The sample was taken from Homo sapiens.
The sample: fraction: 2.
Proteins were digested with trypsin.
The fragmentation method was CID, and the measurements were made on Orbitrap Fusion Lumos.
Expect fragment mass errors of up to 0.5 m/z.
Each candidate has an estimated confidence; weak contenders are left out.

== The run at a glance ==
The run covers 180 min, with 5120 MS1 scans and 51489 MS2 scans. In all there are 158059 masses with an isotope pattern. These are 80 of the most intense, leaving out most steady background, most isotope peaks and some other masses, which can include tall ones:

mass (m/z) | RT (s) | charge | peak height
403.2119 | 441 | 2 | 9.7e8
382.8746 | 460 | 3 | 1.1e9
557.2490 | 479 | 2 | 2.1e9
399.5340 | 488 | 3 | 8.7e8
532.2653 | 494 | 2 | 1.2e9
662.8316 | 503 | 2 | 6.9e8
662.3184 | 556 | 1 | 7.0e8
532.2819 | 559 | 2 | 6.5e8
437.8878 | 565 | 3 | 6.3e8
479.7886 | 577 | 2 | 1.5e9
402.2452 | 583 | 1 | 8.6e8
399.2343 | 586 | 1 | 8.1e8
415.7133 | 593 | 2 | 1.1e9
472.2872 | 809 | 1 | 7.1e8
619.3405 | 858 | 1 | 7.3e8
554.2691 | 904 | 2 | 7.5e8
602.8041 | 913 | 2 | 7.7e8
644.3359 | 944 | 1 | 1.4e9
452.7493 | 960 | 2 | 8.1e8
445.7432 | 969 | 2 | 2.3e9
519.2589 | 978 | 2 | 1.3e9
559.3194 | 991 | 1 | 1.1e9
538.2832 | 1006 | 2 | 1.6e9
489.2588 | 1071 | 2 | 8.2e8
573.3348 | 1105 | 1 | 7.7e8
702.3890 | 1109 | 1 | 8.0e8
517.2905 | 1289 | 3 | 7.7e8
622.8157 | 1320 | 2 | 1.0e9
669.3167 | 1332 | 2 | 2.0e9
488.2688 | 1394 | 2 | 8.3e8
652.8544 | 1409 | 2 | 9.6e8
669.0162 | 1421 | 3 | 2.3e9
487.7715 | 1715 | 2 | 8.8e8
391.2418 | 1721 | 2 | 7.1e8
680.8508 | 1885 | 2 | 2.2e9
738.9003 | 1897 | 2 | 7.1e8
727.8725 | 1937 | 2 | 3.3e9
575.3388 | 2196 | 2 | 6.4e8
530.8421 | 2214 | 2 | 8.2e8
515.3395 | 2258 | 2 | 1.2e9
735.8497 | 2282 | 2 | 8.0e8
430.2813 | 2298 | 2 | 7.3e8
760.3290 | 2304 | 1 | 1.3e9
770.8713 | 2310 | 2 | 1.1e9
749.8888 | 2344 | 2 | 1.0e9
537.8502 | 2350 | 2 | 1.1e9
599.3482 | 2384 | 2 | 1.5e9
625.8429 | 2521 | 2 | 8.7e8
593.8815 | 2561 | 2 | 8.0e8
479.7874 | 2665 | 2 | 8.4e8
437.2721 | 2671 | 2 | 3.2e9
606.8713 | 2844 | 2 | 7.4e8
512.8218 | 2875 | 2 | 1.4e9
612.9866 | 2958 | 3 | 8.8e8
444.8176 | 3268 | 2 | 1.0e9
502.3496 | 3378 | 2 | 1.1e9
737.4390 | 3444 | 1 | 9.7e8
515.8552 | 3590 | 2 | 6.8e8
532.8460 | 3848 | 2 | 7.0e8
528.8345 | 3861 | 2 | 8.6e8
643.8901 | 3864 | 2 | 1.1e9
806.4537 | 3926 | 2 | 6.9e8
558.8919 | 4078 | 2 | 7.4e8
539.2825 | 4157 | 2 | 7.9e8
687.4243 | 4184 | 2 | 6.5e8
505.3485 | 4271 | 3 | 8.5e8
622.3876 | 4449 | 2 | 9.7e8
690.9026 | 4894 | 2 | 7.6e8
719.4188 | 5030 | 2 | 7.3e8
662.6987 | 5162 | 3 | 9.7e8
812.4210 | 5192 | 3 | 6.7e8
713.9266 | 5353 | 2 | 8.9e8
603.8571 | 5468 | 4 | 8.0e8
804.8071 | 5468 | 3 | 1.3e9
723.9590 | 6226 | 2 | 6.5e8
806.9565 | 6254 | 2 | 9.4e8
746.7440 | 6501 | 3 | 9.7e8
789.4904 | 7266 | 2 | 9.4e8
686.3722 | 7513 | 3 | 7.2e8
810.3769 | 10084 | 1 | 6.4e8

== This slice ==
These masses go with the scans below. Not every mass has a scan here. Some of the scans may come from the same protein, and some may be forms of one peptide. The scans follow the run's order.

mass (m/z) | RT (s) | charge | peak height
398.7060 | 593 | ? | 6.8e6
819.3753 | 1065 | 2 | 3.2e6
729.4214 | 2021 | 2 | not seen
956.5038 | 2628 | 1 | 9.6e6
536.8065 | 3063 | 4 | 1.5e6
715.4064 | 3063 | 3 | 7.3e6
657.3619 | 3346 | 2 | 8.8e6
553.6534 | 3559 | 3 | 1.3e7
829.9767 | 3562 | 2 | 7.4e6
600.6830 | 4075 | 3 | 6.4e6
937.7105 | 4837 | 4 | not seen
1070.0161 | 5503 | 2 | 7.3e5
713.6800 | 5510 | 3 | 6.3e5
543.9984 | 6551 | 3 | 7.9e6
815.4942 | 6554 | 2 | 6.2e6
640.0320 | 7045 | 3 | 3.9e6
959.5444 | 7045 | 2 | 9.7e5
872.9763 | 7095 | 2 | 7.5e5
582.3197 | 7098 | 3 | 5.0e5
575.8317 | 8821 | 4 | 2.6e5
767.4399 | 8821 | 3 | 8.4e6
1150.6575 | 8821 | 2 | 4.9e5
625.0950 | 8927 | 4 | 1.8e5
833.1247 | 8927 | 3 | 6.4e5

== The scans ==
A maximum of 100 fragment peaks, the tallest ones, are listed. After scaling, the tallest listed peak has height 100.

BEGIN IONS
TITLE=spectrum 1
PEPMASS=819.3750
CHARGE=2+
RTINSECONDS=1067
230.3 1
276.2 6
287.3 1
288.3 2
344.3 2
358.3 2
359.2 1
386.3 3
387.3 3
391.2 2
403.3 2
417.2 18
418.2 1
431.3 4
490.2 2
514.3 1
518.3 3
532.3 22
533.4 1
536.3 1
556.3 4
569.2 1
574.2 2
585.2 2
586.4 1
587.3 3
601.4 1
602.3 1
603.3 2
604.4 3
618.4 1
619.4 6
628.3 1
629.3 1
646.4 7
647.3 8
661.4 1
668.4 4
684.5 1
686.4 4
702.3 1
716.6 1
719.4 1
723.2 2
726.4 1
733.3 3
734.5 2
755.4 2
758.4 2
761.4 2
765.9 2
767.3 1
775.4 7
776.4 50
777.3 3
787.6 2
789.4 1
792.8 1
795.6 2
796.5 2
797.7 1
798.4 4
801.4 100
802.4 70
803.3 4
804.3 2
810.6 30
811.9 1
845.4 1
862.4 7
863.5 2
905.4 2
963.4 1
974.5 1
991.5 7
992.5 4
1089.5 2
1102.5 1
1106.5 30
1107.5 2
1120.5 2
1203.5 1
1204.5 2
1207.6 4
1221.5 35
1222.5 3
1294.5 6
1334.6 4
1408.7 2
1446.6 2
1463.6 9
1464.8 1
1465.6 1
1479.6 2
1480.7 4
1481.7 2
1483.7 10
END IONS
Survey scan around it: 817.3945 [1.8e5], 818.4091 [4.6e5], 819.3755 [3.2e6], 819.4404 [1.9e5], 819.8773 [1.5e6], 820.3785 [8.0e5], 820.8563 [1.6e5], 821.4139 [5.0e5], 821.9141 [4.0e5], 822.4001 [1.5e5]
Putative peptide: (+229.16)-NSSQSEEDDIER 0.99
Marked peaks:
| m/z | ion |
|---|---|
| 417.2 | y3 |
| 532.3 | y4 |
| 647.3 | y5 |
| 776.4 | y6 |
| 1207.6 | y10 |
| 604.4 | y10++ |
| 1294.5 | y11 |
| 344.3 | b1 |
| 431.3 | b2 |
| 518.3 | b3 |
| 646.4 | b4 |
| 733.3 | b5 |
| 862.4 | b6 |
| 991.5 | b7 |
| 1106.5 | b8 |
| 1221.5 | b9 |
| 1334.6 | b10 |
| 1463.6 | b11 |
| 758.4 | y6-H2O |
| 1204.5 | b9-NH3 |
| 810.6 | precursor-H2O++ |
| 418.2 | y3 isotope |
| 533.4 | y4 isotope |
| 777.3 | y6 isotope |
| 863.5 | b6 isotope |
| 1107.5 | b8 isotope |
| 1222.5 | b9 isotope |
| 1464.8 | b11 isotope |

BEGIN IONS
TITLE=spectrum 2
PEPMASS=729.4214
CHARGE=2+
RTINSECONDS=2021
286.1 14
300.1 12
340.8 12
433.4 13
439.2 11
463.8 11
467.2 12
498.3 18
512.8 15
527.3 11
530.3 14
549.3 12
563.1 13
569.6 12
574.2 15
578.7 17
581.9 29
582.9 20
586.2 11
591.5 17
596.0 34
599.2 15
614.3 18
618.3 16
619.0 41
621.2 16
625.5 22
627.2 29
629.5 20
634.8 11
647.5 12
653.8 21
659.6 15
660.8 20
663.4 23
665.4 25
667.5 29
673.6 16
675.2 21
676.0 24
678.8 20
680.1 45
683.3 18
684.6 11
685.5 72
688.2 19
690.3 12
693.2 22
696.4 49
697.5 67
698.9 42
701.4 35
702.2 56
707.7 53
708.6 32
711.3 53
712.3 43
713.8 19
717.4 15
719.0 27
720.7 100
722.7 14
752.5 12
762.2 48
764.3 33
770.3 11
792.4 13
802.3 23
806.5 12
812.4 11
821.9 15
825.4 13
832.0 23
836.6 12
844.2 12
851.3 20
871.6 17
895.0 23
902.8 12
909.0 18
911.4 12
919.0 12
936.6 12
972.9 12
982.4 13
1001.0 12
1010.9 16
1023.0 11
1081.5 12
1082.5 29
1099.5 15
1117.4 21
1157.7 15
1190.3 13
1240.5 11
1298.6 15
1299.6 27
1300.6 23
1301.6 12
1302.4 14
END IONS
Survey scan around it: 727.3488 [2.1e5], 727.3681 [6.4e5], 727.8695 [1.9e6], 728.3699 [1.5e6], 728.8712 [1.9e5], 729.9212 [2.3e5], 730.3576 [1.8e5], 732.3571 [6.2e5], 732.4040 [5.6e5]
Putative peptide: no peptide assigned

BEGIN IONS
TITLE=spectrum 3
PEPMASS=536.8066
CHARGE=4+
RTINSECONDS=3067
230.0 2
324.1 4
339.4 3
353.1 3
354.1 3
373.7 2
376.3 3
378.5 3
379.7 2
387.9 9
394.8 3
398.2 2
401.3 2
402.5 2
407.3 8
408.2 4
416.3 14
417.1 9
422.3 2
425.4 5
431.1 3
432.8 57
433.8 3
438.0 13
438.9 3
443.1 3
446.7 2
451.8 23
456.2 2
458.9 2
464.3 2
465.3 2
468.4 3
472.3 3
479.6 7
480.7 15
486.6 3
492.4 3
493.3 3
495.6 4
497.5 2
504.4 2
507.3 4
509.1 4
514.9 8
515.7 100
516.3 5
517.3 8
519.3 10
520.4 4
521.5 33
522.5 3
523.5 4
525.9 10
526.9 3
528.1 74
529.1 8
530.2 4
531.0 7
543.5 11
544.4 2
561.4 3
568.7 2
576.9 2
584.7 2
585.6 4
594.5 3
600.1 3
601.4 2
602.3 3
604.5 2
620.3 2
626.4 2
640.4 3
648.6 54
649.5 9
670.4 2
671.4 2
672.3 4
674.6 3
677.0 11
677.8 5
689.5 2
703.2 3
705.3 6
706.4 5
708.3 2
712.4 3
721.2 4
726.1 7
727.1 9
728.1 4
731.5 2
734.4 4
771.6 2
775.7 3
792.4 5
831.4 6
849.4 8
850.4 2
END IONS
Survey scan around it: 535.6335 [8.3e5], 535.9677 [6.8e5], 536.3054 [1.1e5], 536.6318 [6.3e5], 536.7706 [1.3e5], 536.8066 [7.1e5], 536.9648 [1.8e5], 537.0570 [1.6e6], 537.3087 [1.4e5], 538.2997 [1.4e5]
Putative peptide: (+229.16)-ESTGTSGPLQRPQLSK(+229.16) 0.99
Marked peaks:
| m/z | ion |
|---|---|
| 376.3 | y1 |
| 543.5 | y7++ |
| 648.6 | y9++ |
| 432.8 | y9+++ |
| 677.0 | y10++ |
| 451.8 | y10+++ |
| 480.7 | y11+++ |
| 705.3 | b5 |
| 792.4 | b6 |
| 849.4 | b7 |
| 521.5 | b9-H2O++ |
| 519.3 | a3 |
| 850.4 | b7 isotope |

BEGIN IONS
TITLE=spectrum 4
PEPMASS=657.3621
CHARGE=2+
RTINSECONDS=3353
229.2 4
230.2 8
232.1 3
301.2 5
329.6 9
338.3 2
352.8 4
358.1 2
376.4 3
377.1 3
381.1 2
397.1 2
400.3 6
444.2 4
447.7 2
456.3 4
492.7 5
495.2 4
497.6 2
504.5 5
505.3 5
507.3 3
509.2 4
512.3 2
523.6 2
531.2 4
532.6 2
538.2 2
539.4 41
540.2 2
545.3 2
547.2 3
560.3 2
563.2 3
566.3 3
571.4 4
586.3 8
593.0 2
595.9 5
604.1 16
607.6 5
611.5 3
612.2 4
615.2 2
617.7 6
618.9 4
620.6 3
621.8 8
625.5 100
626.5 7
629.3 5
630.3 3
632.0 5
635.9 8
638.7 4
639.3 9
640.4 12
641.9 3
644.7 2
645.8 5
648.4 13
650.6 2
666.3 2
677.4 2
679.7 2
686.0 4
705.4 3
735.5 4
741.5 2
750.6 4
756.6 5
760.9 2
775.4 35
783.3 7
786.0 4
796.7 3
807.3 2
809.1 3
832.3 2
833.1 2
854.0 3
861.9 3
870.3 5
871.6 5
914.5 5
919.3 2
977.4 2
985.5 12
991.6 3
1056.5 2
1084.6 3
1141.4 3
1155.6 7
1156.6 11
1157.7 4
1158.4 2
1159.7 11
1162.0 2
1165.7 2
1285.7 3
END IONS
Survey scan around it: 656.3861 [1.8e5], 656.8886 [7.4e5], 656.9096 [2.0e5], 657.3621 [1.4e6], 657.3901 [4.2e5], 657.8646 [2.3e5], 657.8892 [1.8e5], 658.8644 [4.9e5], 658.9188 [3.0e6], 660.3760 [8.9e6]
Putative peptide: (+229.16)-VAMEDYK(+229.16) 0.85
Marked peaks:
| m/z | ion |
|---|---|
| 376.4 | y1 |
| 539.4 | y2 |
| 914.5 | y5 |
| 985.5 | y6 |
| 400.3 | b2 |
| 531.2 | b3 |
| 775.4 | b5 |
| 301.2 | a1 |
| 648.4 | precursor-H2O++ |
| 540.2 | y2 isotope |

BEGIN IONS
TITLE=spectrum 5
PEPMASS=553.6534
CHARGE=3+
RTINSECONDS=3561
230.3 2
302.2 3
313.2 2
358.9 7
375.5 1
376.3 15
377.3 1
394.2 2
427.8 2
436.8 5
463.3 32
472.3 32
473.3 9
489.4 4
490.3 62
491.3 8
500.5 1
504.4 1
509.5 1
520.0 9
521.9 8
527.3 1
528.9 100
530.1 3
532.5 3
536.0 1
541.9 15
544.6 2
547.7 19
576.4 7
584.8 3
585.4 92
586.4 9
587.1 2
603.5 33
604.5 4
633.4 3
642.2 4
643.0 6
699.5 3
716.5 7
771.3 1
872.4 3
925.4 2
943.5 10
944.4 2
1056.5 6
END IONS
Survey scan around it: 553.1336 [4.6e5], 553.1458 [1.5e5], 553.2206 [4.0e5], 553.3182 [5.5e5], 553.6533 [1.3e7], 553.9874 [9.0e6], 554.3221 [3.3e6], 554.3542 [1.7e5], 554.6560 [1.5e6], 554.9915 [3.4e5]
Putative peptide: (+229.16)-EPSGGGGTALLNK(+229.16) 0.99
Marked peaks:
| m/z | ion |
|---|---|
| 376.3 | y1 |
| 490.3 | y2 |
| 603.5 | y3 |
| 302.2 | y3++ |
| 716.5 | y4 |
| 358.9 | y4++ |
| 394.2 | y5++ |
| 771.3 | b7 |
| 872.4 | b8 |
| 436.8 | b8++ |
| 943.5 | b9 |
| 1056.5 | b10 |
| 528.9 | b10++ |
| 699.5 | y4-NH3 |
| 463.3 | b9-H2O++ |
| 520.0 | b10-H2O++ |
| 576.4 | b11-H2O++ |
| 633.4 | b12-H2O++ |
| 472.3 | b9++ or y2-H2O |
| 585.4 | b11++ or y3-H2O |
| 547.7 | precursor-H2O+++ |
| 377.3 | y1 isotope |
| 491.3 | y2 isotope |
| 604.5 | y3 isotope |
| 944.4 | b9 isotope |

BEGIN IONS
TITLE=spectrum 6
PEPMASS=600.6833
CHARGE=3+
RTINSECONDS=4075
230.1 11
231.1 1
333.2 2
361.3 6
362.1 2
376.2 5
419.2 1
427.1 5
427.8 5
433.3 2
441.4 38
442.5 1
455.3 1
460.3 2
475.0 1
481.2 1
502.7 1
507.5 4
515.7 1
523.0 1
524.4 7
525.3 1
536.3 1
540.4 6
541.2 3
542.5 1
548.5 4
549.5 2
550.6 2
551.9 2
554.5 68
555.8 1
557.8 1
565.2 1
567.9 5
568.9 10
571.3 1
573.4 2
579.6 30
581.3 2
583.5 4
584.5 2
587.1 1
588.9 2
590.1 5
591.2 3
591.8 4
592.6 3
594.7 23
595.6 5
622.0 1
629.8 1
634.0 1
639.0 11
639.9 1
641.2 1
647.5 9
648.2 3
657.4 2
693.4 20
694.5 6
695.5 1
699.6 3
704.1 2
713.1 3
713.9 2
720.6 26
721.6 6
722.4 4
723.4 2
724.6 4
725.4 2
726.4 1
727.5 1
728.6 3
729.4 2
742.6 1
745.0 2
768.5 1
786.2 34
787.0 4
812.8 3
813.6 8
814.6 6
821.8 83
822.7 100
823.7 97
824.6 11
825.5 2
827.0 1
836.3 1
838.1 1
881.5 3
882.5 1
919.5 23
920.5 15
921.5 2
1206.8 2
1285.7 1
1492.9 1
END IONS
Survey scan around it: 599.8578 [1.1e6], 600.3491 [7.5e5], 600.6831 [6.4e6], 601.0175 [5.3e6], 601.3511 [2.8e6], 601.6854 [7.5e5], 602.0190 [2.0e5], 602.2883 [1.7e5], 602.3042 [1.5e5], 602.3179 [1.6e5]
Putative peptide: (+229.16)-MYK(+229.16)PEVSMK(+229.16) 0.99
Marked peaks:
| m/z | ion |
|---|---|
| 376.2 | y1 |
| 507.5 | y2 |
| 693.4 | y4 |
| 822.7 | y5 |
| 919.5 | y6 |
| 720.6 | y8++ |
| 361.3 | b1 |
| 524.4 | b2 |
| 881.5 | b3 |
| 441.4 | b3++ |
| 554.5 | b5++ |
| 647.5 | b7++ |
| 713.1 | b8++ |
| 704.1 | b8-H2O++ |
| 333.2 | a1 |
| 362.1 | b1 isotope |
| 525.3 | b2 isotope |
| 694.5 | y4 isotope |
| 882.5 | b3 isotope |
| 920.5 | y6 isotope |

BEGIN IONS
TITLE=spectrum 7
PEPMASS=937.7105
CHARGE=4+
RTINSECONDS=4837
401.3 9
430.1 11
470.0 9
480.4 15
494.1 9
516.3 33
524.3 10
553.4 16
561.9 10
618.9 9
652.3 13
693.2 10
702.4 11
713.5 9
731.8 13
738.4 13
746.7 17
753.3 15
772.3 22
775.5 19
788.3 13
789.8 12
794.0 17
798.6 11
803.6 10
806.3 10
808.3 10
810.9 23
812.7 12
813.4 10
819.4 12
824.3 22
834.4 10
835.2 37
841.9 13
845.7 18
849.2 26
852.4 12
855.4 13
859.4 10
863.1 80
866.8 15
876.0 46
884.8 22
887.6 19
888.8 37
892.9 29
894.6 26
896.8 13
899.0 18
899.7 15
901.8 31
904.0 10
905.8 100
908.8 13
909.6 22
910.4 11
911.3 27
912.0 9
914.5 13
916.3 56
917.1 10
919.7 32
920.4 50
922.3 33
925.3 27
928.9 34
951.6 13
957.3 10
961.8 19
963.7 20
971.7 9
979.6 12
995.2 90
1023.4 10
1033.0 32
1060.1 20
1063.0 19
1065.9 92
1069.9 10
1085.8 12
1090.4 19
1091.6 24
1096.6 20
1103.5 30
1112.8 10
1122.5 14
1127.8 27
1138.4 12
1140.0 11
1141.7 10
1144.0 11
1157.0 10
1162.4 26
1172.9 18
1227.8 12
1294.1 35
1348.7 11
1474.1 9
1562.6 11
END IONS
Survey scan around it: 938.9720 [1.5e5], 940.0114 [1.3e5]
Putative peptide: unidentified

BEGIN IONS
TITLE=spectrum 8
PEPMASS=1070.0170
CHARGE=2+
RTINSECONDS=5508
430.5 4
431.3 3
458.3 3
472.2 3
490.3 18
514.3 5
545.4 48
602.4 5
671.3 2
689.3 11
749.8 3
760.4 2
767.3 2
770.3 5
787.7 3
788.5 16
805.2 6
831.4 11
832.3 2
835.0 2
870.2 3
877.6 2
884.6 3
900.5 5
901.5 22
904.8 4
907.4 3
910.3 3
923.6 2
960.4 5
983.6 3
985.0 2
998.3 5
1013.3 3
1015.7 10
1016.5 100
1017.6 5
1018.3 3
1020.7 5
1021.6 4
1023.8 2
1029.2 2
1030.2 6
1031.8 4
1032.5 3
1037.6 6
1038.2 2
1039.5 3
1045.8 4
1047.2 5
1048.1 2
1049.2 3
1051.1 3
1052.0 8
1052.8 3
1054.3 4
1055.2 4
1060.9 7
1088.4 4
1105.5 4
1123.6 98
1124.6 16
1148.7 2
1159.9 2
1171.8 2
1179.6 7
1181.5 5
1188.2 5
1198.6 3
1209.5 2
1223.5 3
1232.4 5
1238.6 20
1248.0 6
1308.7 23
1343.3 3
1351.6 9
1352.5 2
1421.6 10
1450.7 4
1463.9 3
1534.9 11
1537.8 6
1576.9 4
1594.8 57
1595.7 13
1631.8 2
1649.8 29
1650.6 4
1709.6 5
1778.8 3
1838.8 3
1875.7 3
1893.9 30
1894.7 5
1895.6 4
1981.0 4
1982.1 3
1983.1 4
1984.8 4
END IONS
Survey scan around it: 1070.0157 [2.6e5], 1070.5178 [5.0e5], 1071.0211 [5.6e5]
Putative peptide: (+229.16)-AEDGSVIDYELIDQ(+0.98)DAR 0.99
Marked peaks:
| m/z | ion |
|---|---|
| 490.3 | y4 |
| 831.4 | y7 |
| 960.4 | y8 |
| 1123.6 | y9 |
| 1238.6 | y10 |
| 1351.6 | y11 |
| 1450.7 | y12 |
| 1537.8 | y13 |
| 1594.8 | y14 |
| 1838.8 | y16 |
| 545.4 | b3 |
| 602.4 | b4 |
| 689.3 | b5 |
| 788.5 | b6 |
| 901.5 | b7 |
| 1016.5 | b8 |
| 1179.6 | b9 |
| 1308.7 | b10 |
| 1421.6 | b11 |
| 1534.9 | b12 |
| 1649.8 | b13 |
| 1778.8 | b14 |
| 1893.9 | b15 |
| 1105.5 | y9-H2O |
| 1576.9 | y14-H2O |
| 1631.8 | b13-H2O |
| 832.3 | y7 isotope |
| 1017.6 | b8 isotope |
| 1124.6 | y9 isotope |
| 1352.5 | y11 isotope |
| 1595.7 | y14 isotope |
| 1894.7 | b15 isotope |

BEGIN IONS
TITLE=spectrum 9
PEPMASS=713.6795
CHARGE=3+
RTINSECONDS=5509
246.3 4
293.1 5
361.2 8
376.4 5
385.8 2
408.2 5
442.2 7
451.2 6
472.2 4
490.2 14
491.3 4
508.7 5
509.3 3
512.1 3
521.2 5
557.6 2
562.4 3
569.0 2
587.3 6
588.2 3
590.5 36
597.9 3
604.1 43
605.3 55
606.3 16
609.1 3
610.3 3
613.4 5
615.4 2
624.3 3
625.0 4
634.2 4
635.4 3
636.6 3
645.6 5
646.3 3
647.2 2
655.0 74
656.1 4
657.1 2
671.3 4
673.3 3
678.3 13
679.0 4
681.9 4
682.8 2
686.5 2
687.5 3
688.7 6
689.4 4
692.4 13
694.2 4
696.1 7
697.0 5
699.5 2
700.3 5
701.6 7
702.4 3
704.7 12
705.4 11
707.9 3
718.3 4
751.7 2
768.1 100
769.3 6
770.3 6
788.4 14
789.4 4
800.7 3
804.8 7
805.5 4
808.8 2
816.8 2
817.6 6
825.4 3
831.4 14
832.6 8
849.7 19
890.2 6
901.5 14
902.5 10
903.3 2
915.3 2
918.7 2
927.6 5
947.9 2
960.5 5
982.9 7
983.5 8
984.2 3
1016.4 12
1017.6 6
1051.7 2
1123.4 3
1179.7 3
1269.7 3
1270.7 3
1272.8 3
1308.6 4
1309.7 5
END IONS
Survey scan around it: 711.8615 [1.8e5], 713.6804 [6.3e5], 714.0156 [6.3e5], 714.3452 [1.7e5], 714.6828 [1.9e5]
The same neutral mass as scan 8, at another charge and at about the same time. Recurring here: scan 8's b6, b7, b8, b9, b10, y4, y7 and y8.
Putative peptide: (+229.16)-AEDGSVIDYELIDQ(+0.98)DAR 0.99
Marked peaks:
| m/z | ion |
|---|---|
| 361.2 | y3 |
| 490.2 | y4 |
| 605.3 | y5 |
| 718.3 | y6 |
| 831.4 | y7 |
| 960.5 | y8 |
| 689.4 | b5 |
| 788.4 | b6 |
| 901.5 | b7 |
| 1016.4 | b8 |
| 1179.7 | b9 |
| 590.5 | b9++ |
| 1308.6 | b10 |
| 655.0 | b10++ |
| 768.1 | b12++ |
| 587.3 | y5-H2O |
| 700.3 | y6-H2O |
| 671.3 | b5-H2O |
| 491.3 | y4 isotope |
| 606.3 | y5 isotope |
| 789.4 | b6 isotope |
| 832.6 | y7 isotope |
| 902.5 | b7 isotope |
| 1017.6 | b8 isotope |

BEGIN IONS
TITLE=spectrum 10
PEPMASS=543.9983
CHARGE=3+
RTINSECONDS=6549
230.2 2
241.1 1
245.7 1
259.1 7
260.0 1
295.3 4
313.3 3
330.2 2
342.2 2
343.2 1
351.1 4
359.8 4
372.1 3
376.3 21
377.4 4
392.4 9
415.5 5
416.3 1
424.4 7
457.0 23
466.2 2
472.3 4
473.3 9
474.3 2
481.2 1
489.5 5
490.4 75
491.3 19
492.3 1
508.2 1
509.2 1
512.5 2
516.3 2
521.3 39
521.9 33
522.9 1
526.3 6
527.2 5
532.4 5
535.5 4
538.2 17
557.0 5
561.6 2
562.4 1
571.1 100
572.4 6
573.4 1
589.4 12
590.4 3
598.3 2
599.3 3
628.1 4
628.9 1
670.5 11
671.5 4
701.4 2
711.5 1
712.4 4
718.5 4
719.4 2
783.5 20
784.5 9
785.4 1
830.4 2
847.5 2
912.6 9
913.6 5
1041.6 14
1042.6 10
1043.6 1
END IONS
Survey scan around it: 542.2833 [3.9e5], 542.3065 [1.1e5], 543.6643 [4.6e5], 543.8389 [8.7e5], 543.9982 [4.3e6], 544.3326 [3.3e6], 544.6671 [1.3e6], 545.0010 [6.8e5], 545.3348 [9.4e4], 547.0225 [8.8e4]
Putative peptide: (+229.16)-LVEVIEEVNK(+229.16) 0.99
Marked peaks:
| m/z | ion |
|---|---|
| 376.3 | y1 |
| 490.4 | y2 |
| 589.4 | y3 |
| 295.3 | y3++ |
| 718.5 | y4 |
| 359.8 | y4++ |
| 847.5 | y5 |
| 670.5 | b4 |
| 783.5 | b5 |
| 392.4 | b5++ |
| 912.6 | b6 |
| 457.0 | b6++ |
| 1041.6 | b7 |
| 521.3 | b7++ |
| 571.1 | b8++ |
| 628.1 | b9++ |
| 473.3 | y2-NH3 |
| 572.4 | y3-NH3 |
| 538.2 | precursor-H2O+++ |
| 377.4 | y1 isotope |
| 474.3 | y2-NH3 isotope |
| 491.3 | y2 isotope |
| 573.4 | y3-NH3 isotope |
| 590.4 | y3 isotope |
| 671.5 | b4 isotope |
| 719.4 | y4 isotope |
| 784.5 | b5 isotope |
| 913.6 | b6 isotope |
| 1042.6 | b7 isotope |

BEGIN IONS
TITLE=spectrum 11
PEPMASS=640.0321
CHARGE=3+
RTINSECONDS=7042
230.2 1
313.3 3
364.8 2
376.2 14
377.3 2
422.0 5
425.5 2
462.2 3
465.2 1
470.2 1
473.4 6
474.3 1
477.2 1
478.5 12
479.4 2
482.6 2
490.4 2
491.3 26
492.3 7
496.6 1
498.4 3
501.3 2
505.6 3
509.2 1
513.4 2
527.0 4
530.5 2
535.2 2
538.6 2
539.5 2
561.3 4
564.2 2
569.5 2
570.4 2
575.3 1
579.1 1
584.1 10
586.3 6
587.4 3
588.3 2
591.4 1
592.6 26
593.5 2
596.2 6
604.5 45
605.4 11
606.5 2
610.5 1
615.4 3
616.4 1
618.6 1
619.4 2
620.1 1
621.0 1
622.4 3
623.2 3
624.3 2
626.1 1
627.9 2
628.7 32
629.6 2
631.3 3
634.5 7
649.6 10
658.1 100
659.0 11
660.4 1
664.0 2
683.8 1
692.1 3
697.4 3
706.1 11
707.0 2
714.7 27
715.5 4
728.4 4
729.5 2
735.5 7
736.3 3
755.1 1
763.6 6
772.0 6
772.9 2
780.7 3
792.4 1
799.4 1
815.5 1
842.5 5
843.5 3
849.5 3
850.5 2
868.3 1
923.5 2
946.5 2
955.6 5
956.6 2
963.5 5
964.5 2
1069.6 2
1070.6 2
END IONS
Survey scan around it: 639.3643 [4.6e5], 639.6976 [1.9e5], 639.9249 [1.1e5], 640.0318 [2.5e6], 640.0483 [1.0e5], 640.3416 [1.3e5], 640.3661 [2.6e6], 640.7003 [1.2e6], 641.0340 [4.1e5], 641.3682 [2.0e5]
Putative peptide: (+229.16)-SLANLNLNNMLDK(+229.16) 0.99
Marked peaks:
| m/z | ion |
|---|---|
| 376.2 | y1 |
| 491.3 | y2 |
| 604.5 | y3 |
| 735.5 | y4 |
| 849.5 | y5 |
| 963.5 | y6 |
| 615.4 | b4 |
| 728.4 | b5 |
| 842.5 | b6 |
| 422.0 | b6++ |
| 955.6 | b7 |
| 478.5 | b7++ |
| 1069.6 | b8 |
| 592.6 | b9++ |
| 658.1 | b10++ |
| 714.7 | b11++ |
| 772.0 | b12++ |
| 377.3 | y1 isotope |
| 492.3 | y2 isotope |
| 605.4 | y3 isotope |
| 616.4 | b4 isotope |
| 729.5 | b5 isotope |
| 736.3 | y4 isotope |
| 843.5 | b6 isotope |
| 850.5 | y5 isotope |
| 956.6 | b7 isotope |
| 964.5 | y6 isotope |
| 1070.6 | b8 isotope |

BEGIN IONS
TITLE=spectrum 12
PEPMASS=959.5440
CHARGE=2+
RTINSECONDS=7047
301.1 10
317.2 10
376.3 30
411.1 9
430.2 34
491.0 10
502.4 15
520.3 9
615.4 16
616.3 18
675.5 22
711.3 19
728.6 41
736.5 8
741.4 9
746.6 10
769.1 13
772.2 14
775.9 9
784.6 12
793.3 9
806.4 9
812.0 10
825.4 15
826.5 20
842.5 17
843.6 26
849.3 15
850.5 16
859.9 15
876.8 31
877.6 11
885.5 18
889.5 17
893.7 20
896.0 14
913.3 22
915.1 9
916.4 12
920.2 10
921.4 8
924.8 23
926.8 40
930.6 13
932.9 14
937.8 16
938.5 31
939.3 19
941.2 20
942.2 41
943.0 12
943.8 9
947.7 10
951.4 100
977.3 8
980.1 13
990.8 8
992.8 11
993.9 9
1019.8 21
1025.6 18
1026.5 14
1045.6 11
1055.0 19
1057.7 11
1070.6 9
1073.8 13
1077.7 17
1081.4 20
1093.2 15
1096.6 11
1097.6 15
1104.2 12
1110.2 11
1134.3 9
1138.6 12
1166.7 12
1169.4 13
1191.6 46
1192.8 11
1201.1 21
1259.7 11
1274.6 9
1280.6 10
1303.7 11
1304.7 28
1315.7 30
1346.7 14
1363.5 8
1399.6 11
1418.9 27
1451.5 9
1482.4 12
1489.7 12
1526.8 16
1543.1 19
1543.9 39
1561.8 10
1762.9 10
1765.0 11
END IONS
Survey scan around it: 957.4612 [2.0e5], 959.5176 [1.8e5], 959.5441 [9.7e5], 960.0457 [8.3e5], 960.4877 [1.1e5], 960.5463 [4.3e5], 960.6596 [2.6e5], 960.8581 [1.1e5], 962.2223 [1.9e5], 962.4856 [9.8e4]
The same neutral mass as scan 11, in a different charge state and at about the same time. The peaks in common include scan 11's b4, b5, b6 and y1.
Putative peptide: (+229.16)-SLANLNLNNMLDK(+229.16) 0.98
Marked peaks:
| m/z | ion |
|---|---|
| 376.3 | y1 |
| 1303.7 | y9 |
| 317.2 | b1 |
| 430.2 | b2 |
| 615.4 | b4 |
| 728.6 | b5 |
| 842.5 | b6 |
| 1166.7 | b9-NH3 |

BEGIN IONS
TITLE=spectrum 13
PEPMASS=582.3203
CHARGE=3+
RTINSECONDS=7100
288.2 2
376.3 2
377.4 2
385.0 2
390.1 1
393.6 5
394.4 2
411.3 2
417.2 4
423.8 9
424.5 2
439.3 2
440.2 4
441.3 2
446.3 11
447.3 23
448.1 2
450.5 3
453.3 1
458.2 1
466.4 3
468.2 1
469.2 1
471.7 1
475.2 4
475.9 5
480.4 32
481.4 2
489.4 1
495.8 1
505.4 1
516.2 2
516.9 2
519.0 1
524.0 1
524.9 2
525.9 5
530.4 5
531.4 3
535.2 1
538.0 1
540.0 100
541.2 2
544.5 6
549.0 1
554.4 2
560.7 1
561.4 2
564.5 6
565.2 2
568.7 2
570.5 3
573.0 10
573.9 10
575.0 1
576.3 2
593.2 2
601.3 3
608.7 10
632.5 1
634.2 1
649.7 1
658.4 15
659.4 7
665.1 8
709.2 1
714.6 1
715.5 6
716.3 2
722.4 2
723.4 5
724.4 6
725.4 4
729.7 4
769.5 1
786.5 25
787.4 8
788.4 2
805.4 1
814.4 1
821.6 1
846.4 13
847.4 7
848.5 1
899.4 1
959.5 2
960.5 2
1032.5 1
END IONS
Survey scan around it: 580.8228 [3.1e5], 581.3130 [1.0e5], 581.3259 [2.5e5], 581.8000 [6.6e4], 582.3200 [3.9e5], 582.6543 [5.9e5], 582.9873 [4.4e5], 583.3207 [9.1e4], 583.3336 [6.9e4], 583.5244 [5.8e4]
Putative peptide: (+229.16)-EELNMIQGALELR 0.99
Marked peaks:
| m/z | ion |
|---|---|
| 288.2 | y2 |
| 417.2 | y3 |
| 530.4 | y4 |
| 658.4 | y6 |
| 786.5 | y7 |
| 393.6 | y7++ |
| 450.5 | y8++ |
| 715.5 | b4 |
| 846.4 | b5 |
| 423.8 | b5++ |
| 959.5 | b6 |
| 480.4 | b6++ |
| 544.5 | b7++ |
| 608.7 | b9++ |
| 665.1 | b10++ |
| 573.0 | y10++ or b8++ |
| 659.4 | y6 isotope |
| 716.3 | b4 isotope |
| 787.4 | y7 isotope |
| 847.4 | b5 isotope |

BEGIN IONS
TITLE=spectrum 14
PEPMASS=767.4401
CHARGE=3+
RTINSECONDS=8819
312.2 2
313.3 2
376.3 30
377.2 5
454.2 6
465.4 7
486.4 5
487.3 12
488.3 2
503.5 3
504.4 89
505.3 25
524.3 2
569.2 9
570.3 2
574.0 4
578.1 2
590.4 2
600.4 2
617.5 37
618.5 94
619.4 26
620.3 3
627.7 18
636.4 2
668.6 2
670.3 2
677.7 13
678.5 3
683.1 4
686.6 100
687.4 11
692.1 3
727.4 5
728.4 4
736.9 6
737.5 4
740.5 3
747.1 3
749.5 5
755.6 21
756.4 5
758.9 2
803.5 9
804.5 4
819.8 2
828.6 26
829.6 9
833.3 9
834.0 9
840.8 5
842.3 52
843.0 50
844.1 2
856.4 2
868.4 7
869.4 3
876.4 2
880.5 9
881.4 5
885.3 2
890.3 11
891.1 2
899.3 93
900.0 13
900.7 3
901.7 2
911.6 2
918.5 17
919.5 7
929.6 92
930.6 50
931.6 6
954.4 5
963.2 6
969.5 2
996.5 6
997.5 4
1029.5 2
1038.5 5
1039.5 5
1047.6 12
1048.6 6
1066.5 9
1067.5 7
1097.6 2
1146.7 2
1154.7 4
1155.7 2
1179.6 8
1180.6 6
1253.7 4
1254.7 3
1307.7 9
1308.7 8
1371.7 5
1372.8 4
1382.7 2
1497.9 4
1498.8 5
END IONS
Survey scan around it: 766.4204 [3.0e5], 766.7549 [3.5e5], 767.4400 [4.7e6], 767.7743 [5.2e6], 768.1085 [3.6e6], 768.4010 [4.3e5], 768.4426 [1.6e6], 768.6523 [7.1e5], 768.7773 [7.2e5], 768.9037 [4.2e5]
Putative peptide: (+229.16)-FAGIPLTPQVEDWIQK(+229.16) 0.99
Marked peaks:
| m/z | ion |
|---|---|
| 376.3 | y1 |
| 504.4 | y2 |
| 617.5 | y3 |
| 803.5 | y4 |
| 918.5 | y5 |
| 1047.6 | y6 |
| 1146.7 | y7 |
| 1371.7 | y9 |
| 686.6 | y9++ |
| 736.9 | y10++ |
| 618.5 | b4 |
| 828.6 | b6 |
| 929.6 | b7 |
| 1154.7 | b9 |
| 578.1 | b9++ |
| 1253.7 | b10 |
| 627.7 | b10++ |
| 1382.7 | b11 |
| 692.1 | b11++ |
| 1497.9 | b12 |
| 749.5 | b12++ |
| 899.3 | b14++ |
| 486.4 | y2-H2O |
| 911.6 | b7-H2O |
| 590.4 | a4 |
| 487.3 | b3-H2O or y2-NH3 |
| 842.3 | y12++ or b13++ |
| 619.4 | b4 isotope |
| 804.5 | y4 isotope |
| 829.6 | b6 isotope |
| 919.5 | y5 isotope |
| 930.6 | b7 isotope |
| 1048.6 | y6 isotope |
| 1155.7 | b9 isotope |
| 1254.7 | b10 isotope |
| 1372.8 | y9 isotope |

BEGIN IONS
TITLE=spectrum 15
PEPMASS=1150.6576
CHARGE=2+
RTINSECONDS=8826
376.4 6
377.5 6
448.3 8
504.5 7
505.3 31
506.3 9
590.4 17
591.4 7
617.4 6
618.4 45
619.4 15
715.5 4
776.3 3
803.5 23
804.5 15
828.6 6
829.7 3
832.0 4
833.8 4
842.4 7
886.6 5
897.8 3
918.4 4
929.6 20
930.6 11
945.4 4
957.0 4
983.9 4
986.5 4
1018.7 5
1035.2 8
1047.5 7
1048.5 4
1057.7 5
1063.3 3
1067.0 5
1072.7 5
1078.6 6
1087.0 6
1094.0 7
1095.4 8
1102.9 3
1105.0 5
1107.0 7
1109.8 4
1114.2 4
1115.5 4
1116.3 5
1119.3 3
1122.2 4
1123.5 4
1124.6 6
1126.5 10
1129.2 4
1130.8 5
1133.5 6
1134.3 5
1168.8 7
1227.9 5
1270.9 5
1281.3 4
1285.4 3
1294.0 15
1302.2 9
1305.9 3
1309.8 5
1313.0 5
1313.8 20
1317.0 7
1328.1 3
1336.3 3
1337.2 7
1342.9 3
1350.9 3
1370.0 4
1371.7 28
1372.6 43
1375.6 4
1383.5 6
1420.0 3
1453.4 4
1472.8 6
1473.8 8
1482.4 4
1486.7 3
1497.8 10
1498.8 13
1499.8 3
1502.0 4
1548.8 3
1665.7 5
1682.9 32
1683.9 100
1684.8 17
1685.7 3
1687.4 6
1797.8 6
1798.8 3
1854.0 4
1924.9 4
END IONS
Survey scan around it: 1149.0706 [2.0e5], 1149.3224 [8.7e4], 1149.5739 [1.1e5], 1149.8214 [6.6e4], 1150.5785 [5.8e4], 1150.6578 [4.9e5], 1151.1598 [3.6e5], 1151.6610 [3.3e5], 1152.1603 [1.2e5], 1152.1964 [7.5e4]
The same neutral mass as scan 14, in a different charge state and at about the same time. Shared peaks include scan 14's b12, y1, y2, y3, y4, y5, y6 and y9.
Putative peptide: (+229.16)-FAGIPLTPQVEDWIQK(+229.16) 0.99
Marked peaks:
| m/z | ion |
|---|---|
| 376.4 | y1 |
| 504.5 | y2 |
| 617.4 | y3 |
| 803.5 | y4 |
| 918.4 | y5 |
| 1047.5 | y6 |
| 1371.7 | y9 |
| 1472.8 | y10 |
| 1682.9 | y12 |
| 448.3 | b2 |
| 505.3 | b3 |
| 618.4 | b4 |
| 715.5 | b5 |
| 828.6 | b6 |
| 929.6 | b7 |
| 1497.8 | b12 |
| 1683.9 | b13 |
| 590.4 | a4 |
| 506.3 | b3 isotope |
| 619.4 | b4 isotope |
| 804.5 | y4 isotope |
| 829.7 | b6 isotope |
| 930.6 | b7 isotope |
| 1048.5 | y6 isotope |
| 1684.8 | b13 isotope |

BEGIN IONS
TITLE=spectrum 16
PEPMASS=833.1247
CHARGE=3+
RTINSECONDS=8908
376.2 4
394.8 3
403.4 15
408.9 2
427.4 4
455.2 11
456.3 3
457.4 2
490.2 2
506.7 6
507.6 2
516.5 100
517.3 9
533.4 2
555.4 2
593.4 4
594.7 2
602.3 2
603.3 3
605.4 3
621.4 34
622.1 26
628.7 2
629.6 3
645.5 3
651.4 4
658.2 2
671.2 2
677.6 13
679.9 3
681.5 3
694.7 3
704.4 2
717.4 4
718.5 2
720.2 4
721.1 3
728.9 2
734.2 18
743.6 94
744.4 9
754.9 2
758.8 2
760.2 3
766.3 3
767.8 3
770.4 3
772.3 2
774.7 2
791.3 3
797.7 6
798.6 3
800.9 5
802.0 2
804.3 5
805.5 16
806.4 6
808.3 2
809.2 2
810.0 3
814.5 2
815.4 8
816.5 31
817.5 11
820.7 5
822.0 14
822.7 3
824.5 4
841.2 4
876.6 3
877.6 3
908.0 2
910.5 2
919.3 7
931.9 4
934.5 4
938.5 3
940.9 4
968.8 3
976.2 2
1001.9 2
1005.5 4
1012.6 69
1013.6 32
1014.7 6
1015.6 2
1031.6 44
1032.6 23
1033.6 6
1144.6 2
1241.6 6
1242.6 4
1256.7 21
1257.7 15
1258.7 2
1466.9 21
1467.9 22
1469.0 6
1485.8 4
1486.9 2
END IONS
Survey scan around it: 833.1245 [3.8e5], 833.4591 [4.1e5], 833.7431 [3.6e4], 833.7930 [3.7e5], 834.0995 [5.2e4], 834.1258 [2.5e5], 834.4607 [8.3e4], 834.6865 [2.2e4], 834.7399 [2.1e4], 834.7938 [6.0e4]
Putative peptide: (+229.16)-GILM(+15.99)GVPVPFPIPEPDGC(+57.02)K(+229.16) 0.99
Marked peaks:
| m/z | ion |
|---|---|
| 593.4 | y3 |
| 805.5 | y5 |
| 403.4 | y5++ |
| 934.5 | y6 |
| 1031.6 | y7 |
| 516.5 | y7++ |
| 1144.6 | y8 |
| 1241.6 | y9 |
| 621.4 | y9++ |
| 1485.8 | y11 |
| 743.6 | y11++ |
| 717.4 | b5 |
| 816.5 | b6 |
| 1012.6 | b8 |
| 555.4 | b9++ |
| 1256.7 | b10 |
| 677.6 | b11++ |
| 1466.9 | b12 |
| 734.2 | b12++ |
| 1467.9 | y11-H2O |
| 718.5 | b5 isotope |
| 806.4 | y5 isotope |
| 817.5 | b6 isotope |
| 1013.6 | b8 isotope |
| 1032.6 | y7 isotope |
| 1242.6 | y9 isotope |
| 1257.7 | b10 isotope |
| 1469.0 | y11-H2O isotope |
| 1486.9 | y11 isotope |

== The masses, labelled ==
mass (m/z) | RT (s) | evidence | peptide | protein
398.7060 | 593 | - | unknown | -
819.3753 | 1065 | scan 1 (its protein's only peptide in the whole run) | (+229.16)-NSSQSEEDDIER | BNIP3 (rests on one peptide)
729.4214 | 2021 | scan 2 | unknown | -
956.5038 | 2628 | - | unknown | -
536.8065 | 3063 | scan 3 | (+229.16)-ESTGTSGPLQRPQLSK(+229.16) | NHEJ1
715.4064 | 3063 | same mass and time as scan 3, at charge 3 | (+229.16)-ESTGTSGPLQRPQLSK(+229.16) | NHEJ1
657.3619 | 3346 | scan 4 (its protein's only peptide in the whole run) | (+229.16)-VAMEDYK(+229.16) | SUGP1 (rests on one peptide)
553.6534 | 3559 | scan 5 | (+229.16)-EPSGGGGTALLNK(+229.16) | ZFP36L2
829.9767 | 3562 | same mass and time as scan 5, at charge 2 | (+229.16)-EPSGGGGTALLNK(+229.16) | ZFP36L2
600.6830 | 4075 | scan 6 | (+229.16)-MYK(+229.16)PEVSMK(+229.16) | DIAPH2
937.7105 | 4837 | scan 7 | unknown | -
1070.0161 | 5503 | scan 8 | (+229.16)-AEDGSVIDYELIDQ(+0.98)DAR | ANXA2
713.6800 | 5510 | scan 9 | (+229.16)-AEDGSVIDYELIDQ(+0.98)DAR | ANXA2
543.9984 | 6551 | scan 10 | (+229.16)-LVEVIEEVNK(+229.16) | SHTN1
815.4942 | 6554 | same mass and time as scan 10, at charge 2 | (+229.16)-LVEVIEEVNK(+229.16) | SHTN1
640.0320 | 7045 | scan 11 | (+229.16)-SLANLNLNNMLDK(+229.16) | ZFP36L2
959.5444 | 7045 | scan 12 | (+229.16)-SLANLNLNNMLDK(+229.16) | ZFP36L2
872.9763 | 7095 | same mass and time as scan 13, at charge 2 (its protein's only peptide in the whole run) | (+229.16)-EELNMIQGALELR | CNNM4 (rests on one peptide)
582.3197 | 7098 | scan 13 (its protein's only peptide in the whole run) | (+229.16)-EELNMIQGALELR | CNNM4 (rests on one peptide)
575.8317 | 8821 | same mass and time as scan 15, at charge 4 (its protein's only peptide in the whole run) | (+229.16)-FAGIPLTPQVEDWIQK(+229.16) | CHST3 (rests on one peptide)
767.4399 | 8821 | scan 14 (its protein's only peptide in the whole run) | (+229.16)-FAGIPLTPQVEDWIQK(+229.16) | CHST3 (rests on one peptide)
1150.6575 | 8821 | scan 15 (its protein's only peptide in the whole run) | (+229.16)-FAGIPLTPQVEDWIQK(+229.16) | CHST3 (rests on one peptide)
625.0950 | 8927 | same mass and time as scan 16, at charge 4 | (+229.16)-GILM(+15.99)GVPVPFPIPEPDGC(+57.02)K(+229.16) | NPC2
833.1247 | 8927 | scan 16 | (+229.16)-GILM(+15.99)GVPVPFPIPEPDGC(+57.02)K(+229.16) | NPC2

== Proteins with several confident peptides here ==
- Scans 5, 11 and 12: 2 peptides of mRNA decay activator protein ZFP36L2 (ZFP36L2, P47974). These scans cover residues 21-33 and 103-115 of its 494 residues.